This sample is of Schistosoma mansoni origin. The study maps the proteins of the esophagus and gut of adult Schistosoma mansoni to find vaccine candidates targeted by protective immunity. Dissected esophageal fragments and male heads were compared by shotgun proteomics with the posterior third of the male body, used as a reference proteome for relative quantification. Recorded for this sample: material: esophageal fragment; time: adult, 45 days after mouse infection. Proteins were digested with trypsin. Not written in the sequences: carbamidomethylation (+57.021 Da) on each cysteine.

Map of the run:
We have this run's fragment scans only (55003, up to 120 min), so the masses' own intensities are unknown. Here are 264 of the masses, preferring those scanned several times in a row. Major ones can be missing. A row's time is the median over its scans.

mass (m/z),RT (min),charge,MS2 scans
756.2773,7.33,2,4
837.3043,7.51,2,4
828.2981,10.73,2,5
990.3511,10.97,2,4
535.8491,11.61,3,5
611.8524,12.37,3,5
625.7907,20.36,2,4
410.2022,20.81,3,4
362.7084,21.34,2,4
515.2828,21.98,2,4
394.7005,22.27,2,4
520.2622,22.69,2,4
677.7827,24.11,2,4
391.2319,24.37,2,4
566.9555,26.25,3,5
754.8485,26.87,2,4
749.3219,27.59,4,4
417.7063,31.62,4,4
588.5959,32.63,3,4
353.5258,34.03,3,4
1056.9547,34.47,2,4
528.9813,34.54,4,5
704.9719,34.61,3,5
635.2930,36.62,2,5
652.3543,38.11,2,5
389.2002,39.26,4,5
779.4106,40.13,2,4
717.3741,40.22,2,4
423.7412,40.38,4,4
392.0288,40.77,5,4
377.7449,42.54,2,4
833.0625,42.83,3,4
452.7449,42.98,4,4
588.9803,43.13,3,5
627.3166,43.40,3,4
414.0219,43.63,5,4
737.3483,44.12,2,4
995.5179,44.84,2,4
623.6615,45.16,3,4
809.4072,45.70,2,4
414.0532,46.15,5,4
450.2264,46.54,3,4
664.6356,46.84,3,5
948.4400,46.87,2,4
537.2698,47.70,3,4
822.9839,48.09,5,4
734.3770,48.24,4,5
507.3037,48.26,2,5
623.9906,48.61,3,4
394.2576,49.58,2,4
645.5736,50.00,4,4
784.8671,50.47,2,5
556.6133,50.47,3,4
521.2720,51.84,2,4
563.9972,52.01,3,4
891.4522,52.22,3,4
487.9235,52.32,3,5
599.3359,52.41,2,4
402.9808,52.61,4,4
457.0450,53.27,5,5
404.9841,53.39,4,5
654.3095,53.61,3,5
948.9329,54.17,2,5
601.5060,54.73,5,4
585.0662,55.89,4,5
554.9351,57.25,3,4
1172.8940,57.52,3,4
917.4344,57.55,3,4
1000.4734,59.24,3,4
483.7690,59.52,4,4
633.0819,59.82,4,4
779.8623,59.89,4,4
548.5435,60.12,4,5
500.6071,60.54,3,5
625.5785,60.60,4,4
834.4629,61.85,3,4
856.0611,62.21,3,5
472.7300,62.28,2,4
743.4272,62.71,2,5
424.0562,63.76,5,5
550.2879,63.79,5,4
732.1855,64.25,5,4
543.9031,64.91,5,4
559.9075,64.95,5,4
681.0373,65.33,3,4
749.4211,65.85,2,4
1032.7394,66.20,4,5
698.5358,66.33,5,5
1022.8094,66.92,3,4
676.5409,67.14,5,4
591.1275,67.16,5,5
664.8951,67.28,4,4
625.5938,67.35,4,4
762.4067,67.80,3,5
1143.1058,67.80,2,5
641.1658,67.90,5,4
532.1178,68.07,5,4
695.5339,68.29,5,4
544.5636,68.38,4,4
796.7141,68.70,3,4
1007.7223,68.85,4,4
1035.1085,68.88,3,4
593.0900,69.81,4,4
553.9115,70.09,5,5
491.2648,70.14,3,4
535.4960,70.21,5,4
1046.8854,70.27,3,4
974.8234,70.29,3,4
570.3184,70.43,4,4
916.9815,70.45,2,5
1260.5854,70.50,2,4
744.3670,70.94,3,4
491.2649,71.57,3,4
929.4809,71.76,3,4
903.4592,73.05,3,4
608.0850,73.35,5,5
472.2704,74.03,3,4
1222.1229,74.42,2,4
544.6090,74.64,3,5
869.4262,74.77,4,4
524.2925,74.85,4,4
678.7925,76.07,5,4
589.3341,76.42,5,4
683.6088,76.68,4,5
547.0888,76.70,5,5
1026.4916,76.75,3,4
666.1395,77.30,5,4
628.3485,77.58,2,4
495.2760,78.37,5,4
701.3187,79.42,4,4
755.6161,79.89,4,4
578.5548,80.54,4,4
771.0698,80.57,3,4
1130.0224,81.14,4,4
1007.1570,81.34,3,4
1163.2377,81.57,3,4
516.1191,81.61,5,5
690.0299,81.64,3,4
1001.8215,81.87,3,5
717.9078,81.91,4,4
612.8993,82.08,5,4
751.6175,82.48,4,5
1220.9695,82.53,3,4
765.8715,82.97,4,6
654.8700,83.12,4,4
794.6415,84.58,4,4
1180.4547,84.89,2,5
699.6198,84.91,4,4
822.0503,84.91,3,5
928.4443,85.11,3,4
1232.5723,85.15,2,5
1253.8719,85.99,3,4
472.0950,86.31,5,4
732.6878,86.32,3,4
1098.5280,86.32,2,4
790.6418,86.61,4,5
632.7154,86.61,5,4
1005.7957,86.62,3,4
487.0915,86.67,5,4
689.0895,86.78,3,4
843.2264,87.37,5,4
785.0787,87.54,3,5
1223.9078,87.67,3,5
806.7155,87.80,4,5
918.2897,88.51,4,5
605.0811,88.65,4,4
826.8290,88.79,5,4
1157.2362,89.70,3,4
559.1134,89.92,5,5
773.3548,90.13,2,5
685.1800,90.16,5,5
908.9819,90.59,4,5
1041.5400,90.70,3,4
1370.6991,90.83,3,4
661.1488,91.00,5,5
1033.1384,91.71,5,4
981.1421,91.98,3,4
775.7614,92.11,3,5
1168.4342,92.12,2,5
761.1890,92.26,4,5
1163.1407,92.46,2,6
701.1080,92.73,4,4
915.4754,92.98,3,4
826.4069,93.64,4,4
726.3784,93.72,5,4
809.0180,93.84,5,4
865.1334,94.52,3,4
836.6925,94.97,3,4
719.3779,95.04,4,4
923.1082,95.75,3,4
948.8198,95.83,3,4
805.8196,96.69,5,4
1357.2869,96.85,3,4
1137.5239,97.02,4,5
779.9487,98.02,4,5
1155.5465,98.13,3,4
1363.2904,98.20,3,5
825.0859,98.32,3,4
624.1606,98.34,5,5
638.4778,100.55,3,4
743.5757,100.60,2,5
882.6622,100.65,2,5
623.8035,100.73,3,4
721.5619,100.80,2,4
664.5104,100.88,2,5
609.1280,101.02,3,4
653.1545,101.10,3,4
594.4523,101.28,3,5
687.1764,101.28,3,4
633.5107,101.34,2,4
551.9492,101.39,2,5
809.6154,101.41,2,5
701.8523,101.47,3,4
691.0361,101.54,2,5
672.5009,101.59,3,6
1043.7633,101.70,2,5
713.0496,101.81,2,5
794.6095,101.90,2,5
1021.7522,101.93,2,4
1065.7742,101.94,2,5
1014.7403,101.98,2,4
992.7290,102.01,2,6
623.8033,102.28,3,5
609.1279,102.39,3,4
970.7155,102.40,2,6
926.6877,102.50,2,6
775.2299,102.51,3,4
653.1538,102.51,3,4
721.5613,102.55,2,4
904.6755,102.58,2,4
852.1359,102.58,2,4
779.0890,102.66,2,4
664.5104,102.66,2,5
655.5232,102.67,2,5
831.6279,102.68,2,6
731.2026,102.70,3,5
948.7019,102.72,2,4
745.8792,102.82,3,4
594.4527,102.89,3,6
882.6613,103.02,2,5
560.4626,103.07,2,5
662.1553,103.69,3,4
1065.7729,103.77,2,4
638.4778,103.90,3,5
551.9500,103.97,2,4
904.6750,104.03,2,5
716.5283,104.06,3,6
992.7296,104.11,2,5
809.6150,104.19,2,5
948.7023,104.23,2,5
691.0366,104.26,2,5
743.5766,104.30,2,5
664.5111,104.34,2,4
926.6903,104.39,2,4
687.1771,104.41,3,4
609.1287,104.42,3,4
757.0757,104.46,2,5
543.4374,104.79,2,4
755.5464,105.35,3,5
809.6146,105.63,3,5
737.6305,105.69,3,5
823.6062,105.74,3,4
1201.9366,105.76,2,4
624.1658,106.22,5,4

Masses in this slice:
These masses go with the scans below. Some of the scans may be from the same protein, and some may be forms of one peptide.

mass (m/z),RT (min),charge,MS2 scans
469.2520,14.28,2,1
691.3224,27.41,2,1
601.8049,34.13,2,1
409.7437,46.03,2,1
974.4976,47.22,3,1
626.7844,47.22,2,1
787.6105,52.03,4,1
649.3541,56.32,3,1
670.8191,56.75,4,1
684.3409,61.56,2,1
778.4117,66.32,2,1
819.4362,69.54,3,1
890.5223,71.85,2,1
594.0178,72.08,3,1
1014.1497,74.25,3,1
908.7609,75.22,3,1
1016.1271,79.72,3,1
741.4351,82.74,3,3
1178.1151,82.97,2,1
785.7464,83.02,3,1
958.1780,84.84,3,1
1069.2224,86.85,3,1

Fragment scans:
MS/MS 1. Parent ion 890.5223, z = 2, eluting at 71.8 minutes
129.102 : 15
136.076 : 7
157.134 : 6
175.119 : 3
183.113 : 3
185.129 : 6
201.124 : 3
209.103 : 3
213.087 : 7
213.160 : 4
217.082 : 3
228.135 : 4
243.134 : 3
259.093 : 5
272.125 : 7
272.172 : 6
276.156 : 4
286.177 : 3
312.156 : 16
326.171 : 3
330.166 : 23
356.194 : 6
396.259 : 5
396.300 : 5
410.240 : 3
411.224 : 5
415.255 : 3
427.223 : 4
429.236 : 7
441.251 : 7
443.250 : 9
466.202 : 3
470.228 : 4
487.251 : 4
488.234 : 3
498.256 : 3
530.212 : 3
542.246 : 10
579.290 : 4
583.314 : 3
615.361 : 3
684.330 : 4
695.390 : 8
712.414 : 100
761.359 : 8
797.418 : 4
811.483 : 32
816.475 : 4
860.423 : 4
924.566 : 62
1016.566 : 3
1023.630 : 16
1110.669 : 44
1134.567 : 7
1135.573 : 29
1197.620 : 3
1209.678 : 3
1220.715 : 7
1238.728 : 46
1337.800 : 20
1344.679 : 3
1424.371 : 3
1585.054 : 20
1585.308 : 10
Putative peptide: ISEIVQSVIVPPFVPR
Confidence: 99%
Identified fragments:
  712.414 y6
  924.566 y8
  1238.728 y11
  1110.669 y10
  811.483 y7
  330.166 b3
  1337.800 y12
  312.156 b3-18
  1023.630 y9
  443.250 b4
  695.390 y6-17
  441.251 internal VPPF
  429.236 internal SEIV
  1220.715 y11-18
  272.172 y2
  213.160 internal IV
  228.135 internal VQ
  175.119 y1
  415.255 a4
  183.113 b2-18
  243.134 internal EI
  615.361 y5
  217.082 internal SE
  201.124 b2

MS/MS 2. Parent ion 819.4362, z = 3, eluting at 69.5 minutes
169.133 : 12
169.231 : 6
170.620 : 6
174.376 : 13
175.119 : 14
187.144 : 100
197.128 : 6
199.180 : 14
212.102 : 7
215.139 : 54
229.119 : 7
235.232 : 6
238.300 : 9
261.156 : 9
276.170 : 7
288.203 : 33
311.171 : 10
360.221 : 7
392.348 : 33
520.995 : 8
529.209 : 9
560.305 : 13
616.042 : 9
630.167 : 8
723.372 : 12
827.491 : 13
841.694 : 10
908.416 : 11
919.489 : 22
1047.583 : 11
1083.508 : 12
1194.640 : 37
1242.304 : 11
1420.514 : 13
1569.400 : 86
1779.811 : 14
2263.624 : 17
Putative peptide: TLNPVFNETFVFKVPYAEVGGK
Confidence: 90%
Identified fragments:
  187.144 a2
  215.139 b2
  1194.640 y11
  919.489 y9
  560.305 y6
  723.372 y7
  1047.583 y10
  311.171 b3-18
  261.156 y3
  276.170 internal FK
  360.221 y4
  229.119 internal EV
  212.102 internal NP
  197.128 b2-18

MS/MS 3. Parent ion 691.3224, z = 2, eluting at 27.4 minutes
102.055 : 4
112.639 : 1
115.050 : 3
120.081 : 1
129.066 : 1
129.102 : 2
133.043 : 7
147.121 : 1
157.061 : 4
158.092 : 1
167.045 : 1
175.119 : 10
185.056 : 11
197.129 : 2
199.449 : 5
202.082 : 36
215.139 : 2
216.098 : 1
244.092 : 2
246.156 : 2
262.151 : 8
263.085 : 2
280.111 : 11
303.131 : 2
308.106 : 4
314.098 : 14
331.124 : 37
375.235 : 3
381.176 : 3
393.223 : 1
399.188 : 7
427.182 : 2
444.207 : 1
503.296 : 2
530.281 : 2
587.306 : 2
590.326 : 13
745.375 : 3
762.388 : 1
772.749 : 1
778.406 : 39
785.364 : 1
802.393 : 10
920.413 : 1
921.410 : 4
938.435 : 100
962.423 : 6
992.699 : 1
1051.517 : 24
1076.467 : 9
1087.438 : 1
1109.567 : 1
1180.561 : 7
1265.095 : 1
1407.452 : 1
Putative peptide: SNEICSTSQISR
Confidence: 99%
Identified fragments:
  938.435 y8
  778.406 y7
  331.124 b3
  202.082 b2
  1051.517 y9
  314.098 b3-17
  590.326 y5
  185.056 b2-17
  175.119 y1
  262.151 y2
  1180.561 y10
  133.043 imm C(cam)
  102.055 imm E
  921.410 y8-17
  375.235 y3
  303.131 a3
  244.092 internal NE
  427.182 b4-17
  503.296 y4
  216.098 internal SQ
  444.207 b4
  158.092 y1-17

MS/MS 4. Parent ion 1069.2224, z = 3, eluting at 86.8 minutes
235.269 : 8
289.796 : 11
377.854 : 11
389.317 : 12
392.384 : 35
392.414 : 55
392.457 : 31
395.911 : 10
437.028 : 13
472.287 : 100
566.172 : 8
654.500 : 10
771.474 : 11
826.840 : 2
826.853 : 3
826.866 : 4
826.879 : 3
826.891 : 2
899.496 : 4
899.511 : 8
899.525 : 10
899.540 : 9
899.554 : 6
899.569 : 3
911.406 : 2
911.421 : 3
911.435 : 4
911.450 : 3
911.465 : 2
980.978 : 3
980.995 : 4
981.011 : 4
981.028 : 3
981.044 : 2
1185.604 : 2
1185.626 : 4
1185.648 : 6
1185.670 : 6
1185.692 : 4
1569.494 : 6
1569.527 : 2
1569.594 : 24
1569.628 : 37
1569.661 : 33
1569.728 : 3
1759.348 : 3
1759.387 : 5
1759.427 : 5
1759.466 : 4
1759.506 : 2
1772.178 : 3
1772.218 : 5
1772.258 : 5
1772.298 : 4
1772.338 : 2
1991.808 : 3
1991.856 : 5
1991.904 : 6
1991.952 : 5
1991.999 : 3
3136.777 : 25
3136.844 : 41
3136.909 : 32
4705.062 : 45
Putative peptide: no reliable match

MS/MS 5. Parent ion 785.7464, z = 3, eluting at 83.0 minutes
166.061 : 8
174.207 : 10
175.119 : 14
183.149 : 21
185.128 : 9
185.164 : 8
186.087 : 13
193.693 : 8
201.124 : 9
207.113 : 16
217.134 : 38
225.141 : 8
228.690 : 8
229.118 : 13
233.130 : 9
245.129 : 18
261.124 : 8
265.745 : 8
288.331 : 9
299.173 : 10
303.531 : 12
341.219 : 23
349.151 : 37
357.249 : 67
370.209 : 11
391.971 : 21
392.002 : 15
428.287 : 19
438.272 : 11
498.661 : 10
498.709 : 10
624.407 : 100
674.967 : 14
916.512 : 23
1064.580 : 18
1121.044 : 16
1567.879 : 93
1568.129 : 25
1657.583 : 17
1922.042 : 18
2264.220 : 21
Putative peptide: NAYVDLALPFTSFYEPVAPIK
Confidence: 90%
Identified fragments:
  624.407 y6
  357.249 y3
  349.151 b3
  916.512 y8
  428.287 y4
  186.087 b2

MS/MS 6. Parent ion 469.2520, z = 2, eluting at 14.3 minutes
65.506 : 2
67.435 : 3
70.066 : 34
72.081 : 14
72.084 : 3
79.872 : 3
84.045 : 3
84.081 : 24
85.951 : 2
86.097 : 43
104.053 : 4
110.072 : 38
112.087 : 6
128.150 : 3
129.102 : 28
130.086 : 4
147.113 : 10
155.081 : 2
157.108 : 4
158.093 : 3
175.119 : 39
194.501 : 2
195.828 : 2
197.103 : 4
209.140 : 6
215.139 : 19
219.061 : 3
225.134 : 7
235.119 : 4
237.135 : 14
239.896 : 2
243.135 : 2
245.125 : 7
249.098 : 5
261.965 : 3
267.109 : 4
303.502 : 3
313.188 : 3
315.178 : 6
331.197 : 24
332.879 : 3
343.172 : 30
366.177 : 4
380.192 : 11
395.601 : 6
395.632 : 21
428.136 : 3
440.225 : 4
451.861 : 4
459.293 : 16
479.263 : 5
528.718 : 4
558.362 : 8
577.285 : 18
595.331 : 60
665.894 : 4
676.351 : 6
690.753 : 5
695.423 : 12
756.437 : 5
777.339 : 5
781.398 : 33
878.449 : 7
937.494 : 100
Putative peptide: RGEPHVSR
Confidence: 99%
Identified fragments:
  937.494 prec
  595.331 y5
  175.119 y1
  110.072 imm H
  70.066 imm P
  781.398 y7
  343.172 b3
  577.285 b5
  72.081 imm V
  245.125 y2-17
  315.178 a3
  112.087 imm R-17
  676.351 b6
  157.108 y1-18
  440.225 b4
  197.103 b2-17
  84.045 imm E-18
  158.093 y1-17
Further peaks fit a co-eluting peptide: IEHVKPSK (2+), giving y1 147.113, b2 243.135, y3 331.197, b3 380.192, y4 459.293, b4 479.263, y5 558.362, y6 695.423

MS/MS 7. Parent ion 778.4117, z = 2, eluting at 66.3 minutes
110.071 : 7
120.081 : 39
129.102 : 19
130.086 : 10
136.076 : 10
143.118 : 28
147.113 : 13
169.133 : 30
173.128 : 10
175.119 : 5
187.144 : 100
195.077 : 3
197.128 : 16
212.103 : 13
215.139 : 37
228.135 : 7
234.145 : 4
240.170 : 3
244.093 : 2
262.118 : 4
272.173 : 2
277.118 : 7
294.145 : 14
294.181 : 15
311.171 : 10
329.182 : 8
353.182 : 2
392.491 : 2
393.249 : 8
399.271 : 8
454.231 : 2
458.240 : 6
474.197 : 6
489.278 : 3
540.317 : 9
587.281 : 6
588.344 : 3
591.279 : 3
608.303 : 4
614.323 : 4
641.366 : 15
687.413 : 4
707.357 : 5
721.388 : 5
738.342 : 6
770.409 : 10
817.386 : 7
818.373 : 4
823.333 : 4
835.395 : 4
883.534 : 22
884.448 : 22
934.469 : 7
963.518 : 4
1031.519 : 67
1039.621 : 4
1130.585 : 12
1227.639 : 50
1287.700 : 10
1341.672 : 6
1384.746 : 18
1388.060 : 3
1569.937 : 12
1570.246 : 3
Putative peptide: TLNPVFNETFVFK
Confidence: 99%
Identified fragments:
  187.144 a2
  1031.519 y8
  1227.639 y10
  120.081 imm F
  215.139 b2
  884.448 y7
  129.102 y1-18
  197.128 b2-18
  294.181 y2
  641.366 y5
  147.113 y1
  212.103 internal NP
  1130.585 y9
  770.409 y6
  311.171 b3-18
  130.086 y1-17
  540.317 y4
  393.249 y3
  329.182 b3
  228.135 internal LN
  458.240 internal NPVF
  587.281 internal PVFNE
  1341.672 y11
  614.323 y10(2+)
  262.118 internal FN
  244.093 internal NE
Further peaks fit a co-eluting peptide: NNHENVDFNIFEGLQCHGVPVVVVSAGR (4+), giving y1 175.119, y5 489.278, y6 588.344, y7 687.413, b7 823.333, y9 883.534, y11 1039.621

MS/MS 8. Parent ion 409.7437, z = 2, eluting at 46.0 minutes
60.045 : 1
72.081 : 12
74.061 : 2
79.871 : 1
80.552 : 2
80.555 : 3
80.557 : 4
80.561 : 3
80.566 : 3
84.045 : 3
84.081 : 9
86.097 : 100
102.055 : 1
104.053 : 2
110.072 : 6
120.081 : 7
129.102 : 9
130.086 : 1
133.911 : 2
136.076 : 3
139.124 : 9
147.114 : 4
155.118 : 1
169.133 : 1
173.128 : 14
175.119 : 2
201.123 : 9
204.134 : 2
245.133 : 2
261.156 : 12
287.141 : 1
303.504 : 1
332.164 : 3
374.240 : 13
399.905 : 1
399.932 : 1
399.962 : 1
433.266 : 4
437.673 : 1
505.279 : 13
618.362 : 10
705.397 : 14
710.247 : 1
Putative peptide: LSLMLGGK
Confidence: 99%
Identified fragments:
  86.097 imm L/I
  705.397 y7
  173.128 a2
  505.279 y5
  374.240 y4
  261.156 y3
  618.362 y6
  129.102 y1-18
  201.123 b2
  84.081 imm K-17
  147.114 y1
  332.164 internal SLM
  245.133 internal LM
  204.134 y2
  104.053 imm M
  130.086 y1-17
  60.045 imm S

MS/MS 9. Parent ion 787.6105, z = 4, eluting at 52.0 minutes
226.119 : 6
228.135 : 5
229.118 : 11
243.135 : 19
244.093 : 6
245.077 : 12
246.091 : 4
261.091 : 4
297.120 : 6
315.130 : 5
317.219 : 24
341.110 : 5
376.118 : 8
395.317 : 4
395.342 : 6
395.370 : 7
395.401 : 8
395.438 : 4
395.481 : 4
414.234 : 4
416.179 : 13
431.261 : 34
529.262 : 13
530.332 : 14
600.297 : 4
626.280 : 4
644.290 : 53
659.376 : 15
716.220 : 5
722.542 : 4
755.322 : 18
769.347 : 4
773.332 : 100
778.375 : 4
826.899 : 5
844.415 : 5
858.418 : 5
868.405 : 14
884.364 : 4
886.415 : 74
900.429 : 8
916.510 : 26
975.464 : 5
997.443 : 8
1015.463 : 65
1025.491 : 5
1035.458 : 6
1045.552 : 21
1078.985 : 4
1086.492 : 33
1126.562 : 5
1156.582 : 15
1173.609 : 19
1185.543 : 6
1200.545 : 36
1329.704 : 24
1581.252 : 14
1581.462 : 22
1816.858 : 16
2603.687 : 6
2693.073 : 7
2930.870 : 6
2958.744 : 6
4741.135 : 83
Putative peptide: DKGDLDELEANMEDNEGVQEKEEVNLGK
Confidence: 99%
Identified fragments:
  773.332 b7
  886.415 b8
  1015.463 b9
  644.290 b6
  1200.545 b11
  431.261 y4
  1086.492 b10
  916.510 y8
  1329.704 y12
  317.219 y3
  1045.552 y9
  243.135 internal EL
  1173.609 y10
  755.322 b7-18
  1816.858 y16
  1156.582 y10-17
  659.376 y6
  868.405 b8-18
  530.332 y5
  416.179 b4
  529.262 b5
  245.077 internal DE
  229.118 internal DL
  997.443 b9-18
  900.429 y16-17(2+)
  376.118 internal MED
  297.120 internal EAN-18
  244.093 internal NE
  226.119 b2-18
  858.418 a8
  228.135 internal VQ
  315.130 internal EAN
  844.415 y15(2+)
  626.280 b6-18
  246.091 internal NM
  261.091 internal ME
  778.375 y14-17(2+)
  414.234 y4-17

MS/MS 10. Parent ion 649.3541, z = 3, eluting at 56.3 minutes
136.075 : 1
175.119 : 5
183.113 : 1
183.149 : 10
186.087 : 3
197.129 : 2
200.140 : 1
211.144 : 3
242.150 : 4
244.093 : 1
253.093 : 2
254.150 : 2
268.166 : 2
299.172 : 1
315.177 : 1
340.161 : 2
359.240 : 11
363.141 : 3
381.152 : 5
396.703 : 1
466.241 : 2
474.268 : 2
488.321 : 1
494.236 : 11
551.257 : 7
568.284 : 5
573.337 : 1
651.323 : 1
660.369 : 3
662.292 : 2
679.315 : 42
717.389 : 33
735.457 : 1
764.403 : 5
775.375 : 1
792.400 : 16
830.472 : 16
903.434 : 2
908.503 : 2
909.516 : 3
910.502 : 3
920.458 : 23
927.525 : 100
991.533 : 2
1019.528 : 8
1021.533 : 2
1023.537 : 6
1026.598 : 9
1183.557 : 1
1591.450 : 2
Putative peptide: HDQIGQIQVPLGSVDLAR
Confidence: 99%
Identified fragments:
  927.525 y9
  679.315 b6
  717.389 y7
  920.458 b8
  792.400 b7
  830.472 y8
  494.236 b4
  359.240 y3
  183.149 internal PL-28
  1026.598 y10
  1019.528 b9
  551.257 b5
  175.119 y1
  764.403 a7
  381.152 b3
  242.150 internal QI
  660.369 y6
  211.144 internal PL
  363.141 b3-18
  910.502 y9-17
  909.516 y9-18
  186.087 internal GQ
  474.268 y4
  991.533 a9
  662.292 b6-17
  466.241 a4
  903.434 b8-17
  253.093 b2
  197.129 internal VP
  340.161 b6(2+)
  268.166 internal PLG
  651.323 a6
  775.375 b7-17
  299.172 internal QIG
  573.337 y5
  244.093 internal DQ
  396.703 b7(2+)

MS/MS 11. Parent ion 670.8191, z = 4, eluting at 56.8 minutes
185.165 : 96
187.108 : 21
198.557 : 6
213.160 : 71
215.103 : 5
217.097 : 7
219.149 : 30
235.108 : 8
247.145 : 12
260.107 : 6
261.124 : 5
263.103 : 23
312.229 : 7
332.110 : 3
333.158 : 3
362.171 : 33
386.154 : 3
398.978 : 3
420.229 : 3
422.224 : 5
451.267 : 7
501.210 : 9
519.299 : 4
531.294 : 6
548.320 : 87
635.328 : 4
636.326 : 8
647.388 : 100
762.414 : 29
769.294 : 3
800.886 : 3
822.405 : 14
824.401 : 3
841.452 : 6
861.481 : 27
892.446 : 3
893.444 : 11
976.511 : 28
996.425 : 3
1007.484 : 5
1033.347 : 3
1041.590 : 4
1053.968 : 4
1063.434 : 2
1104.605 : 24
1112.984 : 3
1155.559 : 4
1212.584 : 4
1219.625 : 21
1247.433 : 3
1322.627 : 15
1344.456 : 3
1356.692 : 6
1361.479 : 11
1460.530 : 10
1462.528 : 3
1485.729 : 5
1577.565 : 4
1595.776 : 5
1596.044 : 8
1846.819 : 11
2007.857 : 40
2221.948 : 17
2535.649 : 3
Putative peptide: VLVFDVCCSDEHDKDVDVPYIR
Confidence: 90%
Identified fragments:
  647.388 y5
  185.165 a2
  548.320 y4
  213.160 b2
  2007.857 y16
  362.171 internal VFD
  219.149 internal VF-28
  762.414 y6
  976.511 y8
  861.481 y7
  1104.605 y9
  263.103 internal FD
  1219.625 y10
  187.108 internal DV-28
  2221.948 y18
  247.145 internal VF
  235.108 internal FD-28
  312.229 b3
  451.267 y3
  1356.692 y11
  260.107 internal VC
  531.294 y4-17
  1485.729 y12
  215.103 internal DV
  261.124 internal PY
  1053.968 y17(2+)
  800.886 y13(2+)
  332.110 internal SDE

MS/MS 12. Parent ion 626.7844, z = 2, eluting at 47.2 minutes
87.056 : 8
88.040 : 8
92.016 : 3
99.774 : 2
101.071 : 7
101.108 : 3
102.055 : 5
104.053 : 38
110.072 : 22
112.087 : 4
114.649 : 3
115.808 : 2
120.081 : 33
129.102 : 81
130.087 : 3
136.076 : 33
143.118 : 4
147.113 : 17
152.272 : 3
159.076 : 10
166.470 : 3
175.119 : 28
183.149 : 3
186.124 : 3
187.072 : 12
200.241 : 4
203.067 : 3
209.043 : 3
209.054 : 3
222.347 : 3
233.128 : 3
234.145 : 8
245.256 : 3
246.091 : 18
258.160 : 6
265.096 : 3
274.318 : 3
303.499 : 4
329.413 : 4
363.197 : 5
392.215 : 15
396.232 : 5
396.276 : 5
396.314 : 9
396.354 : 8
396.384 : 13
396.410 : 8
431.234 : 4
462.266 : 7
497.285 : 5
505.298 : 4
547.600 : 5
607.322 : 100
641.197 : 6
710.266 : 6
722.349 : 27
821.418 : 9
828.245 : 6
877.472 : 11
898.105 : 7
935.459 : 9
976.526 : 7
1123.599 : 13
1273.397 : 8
Putative peptide: DAMNVDPTSFR
Confidence: 90%
Identified fragments:
  607.322 y5
  104.053 imm M
  120.081 imm F
  175.119 y1
  722.349 y6
  187.072 b2
  159.076 a2
  935.459 y8
  821.418 y7
  88.040 a1
  87.056 imm N
  112.087 imm R-17

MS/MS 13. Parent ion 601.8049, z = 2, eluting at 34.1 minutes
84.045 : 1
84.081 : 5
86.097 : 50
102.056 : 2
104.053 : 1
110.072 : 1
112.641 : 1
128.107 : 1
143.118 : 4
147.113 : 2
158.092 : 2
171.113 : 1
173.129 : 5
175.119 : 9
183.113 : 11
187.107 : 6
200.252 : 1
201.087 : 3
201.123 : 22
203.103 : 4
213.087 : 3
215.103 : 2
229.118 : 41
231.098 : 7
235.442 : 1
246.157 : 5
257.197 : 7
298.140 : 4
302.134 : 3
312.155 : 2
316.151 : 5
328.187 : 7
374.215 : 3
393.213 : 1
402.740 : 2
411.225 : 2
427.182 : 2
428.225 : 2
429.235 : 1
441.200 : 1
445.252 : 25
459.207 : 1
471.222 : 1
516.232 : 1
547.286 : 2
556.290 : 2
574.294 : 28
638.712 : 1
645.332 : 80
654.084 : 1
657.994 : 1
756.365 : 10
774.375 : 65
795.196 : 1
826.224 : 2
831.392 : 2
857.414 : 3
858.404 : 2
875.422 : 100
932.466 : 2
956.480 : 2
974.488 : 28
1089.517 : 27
Putative peptide: IDVTEAEAQAR
Confidence: 99%
Identified fragments:
  875.422 y8
  645.332 y6
  774.375 y7
  86.097 imm L/I
  229.118 b2
  974.488 y9
  574.294 y5
  1089.517 y10
  445.252 y4
  201.123 a2
  756.365 y7-18
  175.119 y1
  231.098 internal TE
  328.187 b3
  187.107 internal DV-28
  316.151 internal DVT
  246.157 y2
  203.103 internal TE-28
  298.140 internal DVT-18
  213.087 internal TE-18
  201.087 internal EA
  302.134 internal TEA
  374.215 y3
  857.414 y8-18
  428.225 y4-17
  858.404 y8-17
  556.290 y5-18
  956.480 y9-18
  215.103 internal DV
  411.225 b4-18
  102.056 imm E
  158.092 y1-17
  84.045 imm E-18
  429.235 b4

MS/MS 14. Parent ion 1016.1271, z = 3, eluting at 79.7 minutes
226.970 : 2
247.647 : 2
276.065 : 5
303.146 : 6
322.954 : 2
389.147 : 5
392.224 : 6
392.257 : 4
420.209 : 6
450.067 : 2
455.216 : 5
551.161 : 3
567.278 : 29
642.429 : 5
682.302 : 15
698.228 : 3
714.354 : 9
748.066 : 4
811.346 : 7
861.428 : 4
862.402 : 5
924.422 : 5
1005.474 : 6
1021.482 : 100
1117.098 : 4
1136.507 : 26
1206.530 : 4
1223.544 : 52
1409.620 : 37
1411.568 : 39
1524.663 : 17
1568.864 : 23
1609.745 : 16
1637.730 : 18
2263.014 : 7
Putative peptide: YREPPAFGSMCDLLWSDPLEDFGSEK
Confidence: 99%
Identified fragments:
  1021.482 y9
  1223.544 y11
  1411.568 b12
  1409.620 y12
  567.278 y5
  1136.507 b10
  1637.730 b14
  1524.663 b13
  1609.745 a14
  682.302 y6
  714.354 b6
  811.346 y7
  420.209 y4
  303.146 b2-17
  1005.474 b9
  455.216 internal DPLE
  276.065 internal CD
  389.147 internal CDL
  924.422 y8
  1206.530 y11-17
  861.428 b7

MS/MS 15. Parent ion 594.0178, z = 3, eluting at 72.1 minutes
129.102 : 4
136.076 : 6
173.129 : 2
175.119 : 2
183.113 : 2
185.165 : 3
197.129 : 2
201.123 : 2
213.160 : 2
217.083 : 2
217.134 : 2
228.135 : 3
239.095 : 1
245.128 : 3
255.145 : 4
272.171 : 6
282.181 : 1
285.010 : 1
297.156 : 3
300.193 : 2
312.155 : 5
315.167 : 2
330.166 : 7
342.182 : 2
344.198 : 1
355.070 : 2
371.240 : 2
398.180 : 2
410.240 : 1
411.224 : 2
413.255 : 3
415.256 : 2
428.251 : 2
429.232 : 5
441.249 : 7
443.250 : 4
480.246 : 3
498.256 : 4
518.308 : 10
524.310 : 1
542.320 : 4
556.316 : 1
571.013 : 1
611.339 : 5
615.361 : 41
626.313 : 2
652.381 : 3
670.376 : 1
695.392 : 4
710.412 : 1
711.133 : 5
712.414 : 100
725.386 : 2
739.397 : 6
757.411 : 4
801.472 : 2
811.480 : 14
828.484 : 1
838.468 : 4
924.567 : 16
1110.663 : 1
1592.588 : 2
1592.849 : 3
Same neutral mass as scan 1, at another charge and at about the same time. Recurring here: that scan's b4, y1, y2, y5, y6, y7, y8 and y10.
Putative peptide: ISEIVQSVIVPPFVPR
Confidence: 99%
Identified fragments:
  712.414 y6
  615.361 y5
  924.567 y8
  811.480 y7
  518.308 y4
  330.166 b3
  441.249 internal VPPF
  739.397 b7-18
  272.171 y2
  429.232 internal SEIV
  312.155 b3-18
  757.411 b7
  443.250 b4
  838.468 b8-18
  695.392 y6-17
  255.145 y2-17
  542.320 b5
  297.156 internal VQS-18
  185.165 internal IV-28
  228.135 internal VQ
  245.128 internal PF
  201.123 b2
  217.134 internal PF-28
  173.129 a2
  213.160 internal IV
  342.182 internal PPF
  371.240 y3
  315.167 internal VQS
  217.083 internal SE
  183.113 b2-18
  175.119 y1
  415.256 a4
  197.129 internal VP
  428.251 internal IVQS
  300.193 internal SVI
  1110.663 y10
  524.310 b5-18
  282.181 internal SVI-18
  344.198 internal PFV
  670.376 b6

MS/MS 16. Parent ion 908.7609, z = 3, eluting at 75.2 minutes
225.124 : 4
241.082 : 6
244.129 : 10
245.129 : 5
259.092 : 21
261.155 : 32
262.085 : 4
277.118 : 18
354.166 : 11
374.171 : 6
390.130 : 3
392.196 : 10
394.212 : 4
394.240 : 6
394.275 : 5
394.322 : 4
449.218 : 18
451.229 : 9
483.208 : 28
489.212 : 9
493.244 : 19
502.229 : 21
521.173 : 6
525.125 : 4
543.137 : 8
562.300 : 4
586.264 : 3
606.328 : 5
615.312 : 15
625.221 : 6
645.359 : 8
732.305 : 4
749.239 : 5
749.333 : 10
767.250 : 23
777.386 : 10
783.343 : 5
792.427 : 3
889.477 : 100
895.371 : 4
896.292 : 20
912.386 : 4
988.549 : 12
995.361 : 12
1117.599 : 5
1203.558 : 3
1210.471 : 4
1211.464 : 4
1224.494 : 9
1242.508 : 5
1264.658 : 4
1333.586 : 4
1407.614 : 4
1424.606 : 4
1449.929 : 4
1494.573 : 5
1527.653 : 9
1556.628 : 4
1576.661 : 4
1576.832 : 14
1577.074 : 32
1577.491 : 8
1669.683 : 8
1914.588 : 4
Putative peptide: CTLNPYYNESFAFEVPFEQIQK
Confidence: 99%
Identified fragments:
  889.477 y7
  502.229 internal PFEQ
  615.312 internal PFEQI
  988.549 y8
  749.333 b6
  489.212 b4
  1224.494 b10-18
  645.359 y5
  374.171 internal PFE
  1117.599 y9
  1242.508 b10
  912.386 b7
  895.371 b7-17
  732.305 b6-17
  262.085 b2
  1264.658 y10
  792.427 y6
  586.264 b5

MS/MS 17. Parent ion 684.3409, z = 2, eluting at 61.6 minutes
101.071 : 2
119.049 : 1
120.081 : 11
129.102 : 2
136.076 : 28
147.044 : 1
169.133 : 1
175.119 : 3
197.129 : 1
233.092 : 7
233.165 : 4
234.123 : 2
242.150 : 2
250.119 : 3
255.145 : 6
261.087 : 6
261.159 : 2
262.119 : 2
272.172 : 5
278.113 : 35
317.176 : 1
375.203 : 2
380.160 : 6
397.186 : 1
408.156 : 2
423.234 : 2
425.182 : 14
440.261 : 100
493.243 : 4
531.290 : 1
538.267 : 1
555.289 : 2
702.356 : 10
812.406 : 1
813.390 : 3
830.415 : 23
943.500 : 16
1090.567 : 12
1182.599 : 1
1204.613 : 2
Putative peptide: YNFLQFDPAPR
Confidence: 99%
Identified fragments:
  440.261 y4
  278.113 b2
  136.076 imm Y
  830.415 y7
  943.500 y8
  425.182 b3
  1090.567 y9
  120.081 imm F
  702.356 y6
  255.145 y2-17
  261.087 b2-17
  272.172 y2
  233.165 internal FL-28
  250.119 a2
  175.119 y1
  813.390 b6
  234.123 internal NF-28
  101.071 imm Q
  423.234 y4-17
  261.159 internal FL
  555.289 y5
  408.156 b3-17
  375.203 internal NFL
  262.119 internal NF
  1204.613 y10
  242.150 internal LQ
  812.406 y7-18
  397.186 a3
  538.267 b4

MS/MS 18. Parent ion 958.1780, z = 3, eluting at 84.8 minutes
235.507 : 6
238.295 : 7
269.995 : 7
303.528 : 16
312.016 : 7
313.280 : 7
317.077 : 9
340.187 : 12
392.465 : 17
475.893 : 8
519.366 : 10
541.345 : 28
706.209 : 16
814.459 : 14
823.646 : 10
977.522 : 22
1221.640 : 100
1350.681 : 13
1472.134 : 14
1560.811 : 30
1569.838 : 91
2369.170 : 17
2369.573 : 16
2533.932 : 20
Putative peptide: ALLTAIELEQTEPIEPFYCLPLGVR
Confidence: 90%
Identified fragments:
  1221.640 y10
  1560.811 y13
  541.345 y5
  977.522 y8
  814.459 y7
  1350.681 y11
  340.187 internal EPI

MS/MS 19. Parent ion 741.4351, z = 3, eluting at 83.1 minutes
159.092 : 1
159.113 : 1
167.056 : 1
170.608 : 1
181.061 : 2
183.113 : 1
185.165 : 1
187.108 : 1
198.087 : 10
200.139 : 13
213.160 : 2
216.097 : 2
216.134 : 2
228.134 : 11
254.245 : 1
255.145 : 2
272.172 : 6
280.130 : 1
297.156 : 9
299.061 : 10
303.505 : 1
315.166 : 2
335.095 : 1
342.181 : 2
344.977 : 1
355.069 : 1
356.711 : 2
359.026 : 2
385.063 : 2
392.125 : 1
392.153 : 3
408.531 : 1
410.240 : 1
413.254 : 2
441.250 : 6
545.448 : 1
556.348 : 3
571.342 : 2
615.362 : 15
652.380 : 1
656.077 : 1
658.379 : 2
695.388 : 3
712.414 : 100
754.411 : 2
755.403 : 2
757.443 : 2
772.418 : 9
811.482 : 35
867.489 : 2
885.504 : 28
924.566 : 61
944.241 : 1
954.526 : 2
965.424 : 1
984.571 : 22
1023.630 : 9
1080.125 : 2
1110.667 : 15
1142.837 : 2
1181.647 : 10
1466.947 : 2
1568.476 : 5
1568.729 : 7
Against scan 15, this peptide measures about 442.25 Da heavier. Recurring here: scan 15's y2, y5, y6, y7, y8 and y10. Moved by the same mass: scan 15's b3 to 772.418 (b7 here), b4 to 885.504 (b8 here), b5 to 984.571 (b9 here).
Putative peptide: NLSKISEIVQSVIVPPFVPR
Confidence: 99%
Identified fragments:
  712.414 y6
  924.566 y8
  811.482 y7
  885.504 b8
  984.571 b9
  1110.667 y10
  615.362 y5
  200.139 a2
  228.134 b2
  198.087 internal QS-18
  1181.647 b11-18
  1023.630 y9
  772.418 b7
  297.156 b3-18
  441.250 internal VPPF
  272.172 y2
  556.348 b5
  695.388 y6-17
  213.160 internal IV
  342.181 internal PPF
  255.145 y2-17
  216.134 internal SK
  315.166 b3
  754.411 b7-18
  867.489 b8-18
  356.711 y6(2+)
  216.097 internal QS
  159.113 internal SV-28
  187.108 internal SV
  185.165 internal IV-28

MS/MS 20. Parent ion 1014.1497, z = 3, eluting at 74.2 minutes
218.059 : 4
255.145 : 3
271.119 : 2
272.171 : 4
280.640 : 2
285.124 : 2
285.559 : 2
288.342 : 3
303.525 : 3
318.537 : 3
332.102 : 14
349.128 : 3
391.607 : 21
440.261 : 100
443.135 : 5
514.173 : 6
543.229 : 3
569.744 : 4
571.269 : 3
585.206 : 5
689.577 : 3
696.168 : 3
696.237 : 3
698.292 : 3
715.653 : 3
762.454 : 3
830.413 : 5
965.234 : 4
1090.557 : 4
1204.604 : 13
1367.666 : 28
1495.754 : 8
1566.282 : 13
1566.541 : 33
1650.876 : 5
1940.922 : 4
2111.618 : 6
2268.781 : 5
Against scan 17, the neutral mass is about 1672.76 Da heavier. Recurring here: that scan's y2, y4, y7, y9 and y10.
Putative peptide: CGNQAALMELDDNLKYNFLQFDPAPR
Confidence: 90%
Identified fragments:
  440.261 y4
  1367.666 y11
  332.102 b3
  1204.604 y10
  1495.754 y12
  514.173 b5-17
  585.206 b6-17
  830.413 y7
  443.135 b4-17
  1090.557 y9
  272.171 y2
  218.059 b2
  255.145 y2-17
  698.292 b7-17

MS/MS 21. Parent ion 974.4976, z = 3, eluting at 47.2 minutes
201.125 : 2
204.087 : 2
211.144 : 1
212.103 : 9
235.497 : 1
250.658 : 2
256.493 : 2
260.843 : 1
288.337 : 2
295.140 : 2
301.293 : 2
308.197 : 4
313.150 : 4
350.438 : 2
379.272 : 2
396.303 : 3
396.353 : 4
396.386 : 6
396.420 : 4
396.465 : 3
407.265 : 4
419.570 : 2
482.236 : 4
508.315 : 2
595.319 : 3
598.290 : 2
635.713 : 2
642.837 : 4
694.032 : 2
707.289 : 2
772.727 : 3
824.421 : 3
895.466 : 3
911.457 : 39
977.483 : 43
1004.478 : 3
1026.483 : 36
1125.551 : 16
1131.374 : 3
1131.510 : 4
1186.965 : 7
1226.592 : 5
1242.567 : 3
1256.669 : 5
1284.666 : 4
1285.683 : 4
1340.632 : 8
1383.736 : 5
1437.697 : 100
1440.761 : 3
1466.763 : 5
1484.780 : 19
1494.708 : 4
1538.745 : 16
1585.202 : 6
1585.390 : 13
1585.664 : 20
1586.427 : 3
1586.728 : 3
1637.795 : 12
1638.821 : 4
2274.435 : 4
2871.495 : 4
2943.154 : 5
Putative peptide: (-17.03)-QSDKRPAPNPPIVTPNTVDSTQISGYR
Confidence: 99%
Identified fragments:
  1437.697 y13
  977.483 b9
  911.457 y8
  1026.483 y9
  1484.780 b14
  1125.551 y10
  1538.745 y14
  1637.795 y15
  212.103 internal PN
  1340.632 y12
  1226.592 y11
  1466.763 b14-18
  1383.736 b13
  1256.669 a12
  308.197 internal PPI
  407.265 internal PPIV
  313.150 internal TPN
  1284.666 b12
  482.236 y4
  642.837 b12(2+)
  595.319 y5
  824.421 y7
  598.290 b5
  508.315 internal PPIVT
  295.140 internal TPN-18
  201.125 internal VT
  211.144 internal PI

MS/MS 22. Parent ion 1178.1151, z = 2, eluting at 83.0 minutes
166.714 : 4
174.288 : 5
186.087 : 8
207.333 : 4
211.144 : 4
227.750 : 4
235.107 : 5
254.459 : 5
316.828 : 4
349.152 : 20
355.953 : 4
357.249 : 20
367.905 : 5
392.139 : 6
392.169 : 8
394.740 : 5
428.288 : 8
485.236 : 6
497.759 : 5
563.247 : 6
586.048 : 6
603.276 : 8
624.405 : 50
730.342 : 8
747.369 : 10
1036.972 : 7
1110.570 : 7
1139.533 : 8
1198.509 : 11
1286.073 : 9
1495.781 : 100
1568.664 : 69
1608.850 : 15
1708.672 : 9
Same neutral mass as scan 5, in a different charge state and at about the same time. Recurring here: that scan's b2, b3, y3, y4 and y6.
Putative peptide: NAYVDLALPFTSFYEPVAPIK
Confidence: 90%
Identified fragments:
  1495.781 y13
  624.405 y6
  357.249 y3
  349.152 b3
  747.369 b7
  428.288 y4
  186.087 b2
  730.342 b7-17
  563.247 b5
  235.107 internal AY
  211.144 internal LP

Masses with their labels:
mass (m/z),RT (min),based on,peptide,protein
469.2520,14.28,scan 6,RGEPHVSR,Serine/threonine-protein phosphatase (C1LZY9)
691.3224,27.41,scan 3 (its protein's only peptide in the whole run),SNEICSTSQISR,Venom protein (A0A5K4F5U3) (rests on one peptide)
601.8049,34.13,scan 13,IDVTEAEAQAR,E1 ubiquitin-activating enzyme (A0A3Q0KRK3)
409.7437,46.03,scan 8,LSLMLGGK,Synaptotagmin (A0A3Q0KTW8)
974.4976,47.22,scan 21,(-17.03)-QSDKRPAPNPPIVTPNTVDSTQISGYR,Serine/threonine-protein phosphatase (A0A3Q0KL25)
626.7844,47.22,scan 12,DAMNVDPTSFR,"Tetratricopeptide repeat protein, tpr, putative (A0A3Q0KHI1)"
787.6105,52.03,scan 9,DKGDLDELEANMEDNEGVQEKEEVNLGK,Synaptotagmin (A0A3Q0KTW8)
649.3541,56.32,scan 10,HDQIGQIQVPLGSVDLAR,Synaptotagmin (A0A3Q0KTW8)
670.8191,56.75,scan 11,VLVFDVCCSDEHDKDVDVPYIR,E1 ubiquitin-activating enzyme (A0A3Q0KRK3)
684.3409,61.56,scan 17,YNFLQFDPAPR,Serine/threonine-protein phosphatase (C1LZY9)
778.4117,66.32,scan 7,TLNPVFNETFVFK,Synaptotagmin (A0A3Q0KTW8)
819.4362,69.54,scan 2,TLNPVFNETFVFKVPYAEVGGK,Synaptotagmin (A0A3Q0KTW8)
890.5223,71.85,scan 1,ISEIVQSVIVPPFVPR,E1 ubiquitin-activating enzyme (A0A3Q0KRK3)
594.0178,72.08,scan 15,ISEIVQSVIVPPFVPR,E1 ubiquitin-activating enzyme (A0A3Q0KRK3)
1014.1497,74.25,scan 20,CGNQAALMELDDNLKYNFLQFDPAPR,Serine/threonine-protein phosphatase (C1LZY9)
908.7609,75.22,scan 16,CTLNPYYNESFAFEVPFEQIQK,Synaptotagmin (A0A3Q0KTW8)
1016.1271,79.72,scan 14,YREPPAFGSMCDLLWSDPLEDFGSEK,Serine/threonine-protein phosphatase (A0A3Q0KL25)
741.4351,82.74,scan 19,NLSKISEIVQSVIVPPFVPR,E1 ubiquitin-activating enzyme (A0A3Q0KRK3)
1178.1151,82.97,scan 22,NAYVDLALPFTSFYEPVAPIK,E1 ubiquitin-activating enzyme (A0A3Q0KRK3)
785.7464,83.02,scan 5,NAYVDLALPFTSFYEPVAPIK,E1 ubiquitin-activating enzyme (A0A3Q0KRK3)
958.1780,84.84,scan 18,ALLTAIELEQTEPIEPFYCLPLGVR,"Tetratricopeptide repeat protein, tpr, putative (A0A3Q0KHI1)"
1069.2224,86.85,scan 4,not assigned,-

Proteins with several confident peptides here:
- Scans 1, 5, 11, 13, 15, 19 and 22: 5 peptides of E1 ubiquitin-activating enzyme (A0A3Q0KRK3). These scans cover residues 783-802, 807-817, 926-946 and 1029-1050 of its 1057 residues.
- Scans 2, 7, 8, 9, 10 and 16: 6 peptides of Synaptotagmin (A0A3Q0KTW8). These scans cover residues 114-141, 198-219, 234-251, 329-336 and 348-369 of its 429 residues.
- Scans 6, 17 and 20: 3 peptides of Serine/threonine-protein phosphatase (C1LZY9). These scans cover residues 271-304 of its 311 residues.
- Scans 12 and 18: 2 peptides of Tetratricopeptide repeat protein, tpr, putative (A0A3Q0KHI1). These scans cover residues 746-756 and 782-806 of its 808 residues.
- Scans 14 and 21: 2 peptides of Serine/threonine-protein phosphatase (A0A3Q0KL25). These scans cover residues 217-242 and 498-524 of its 599 residues.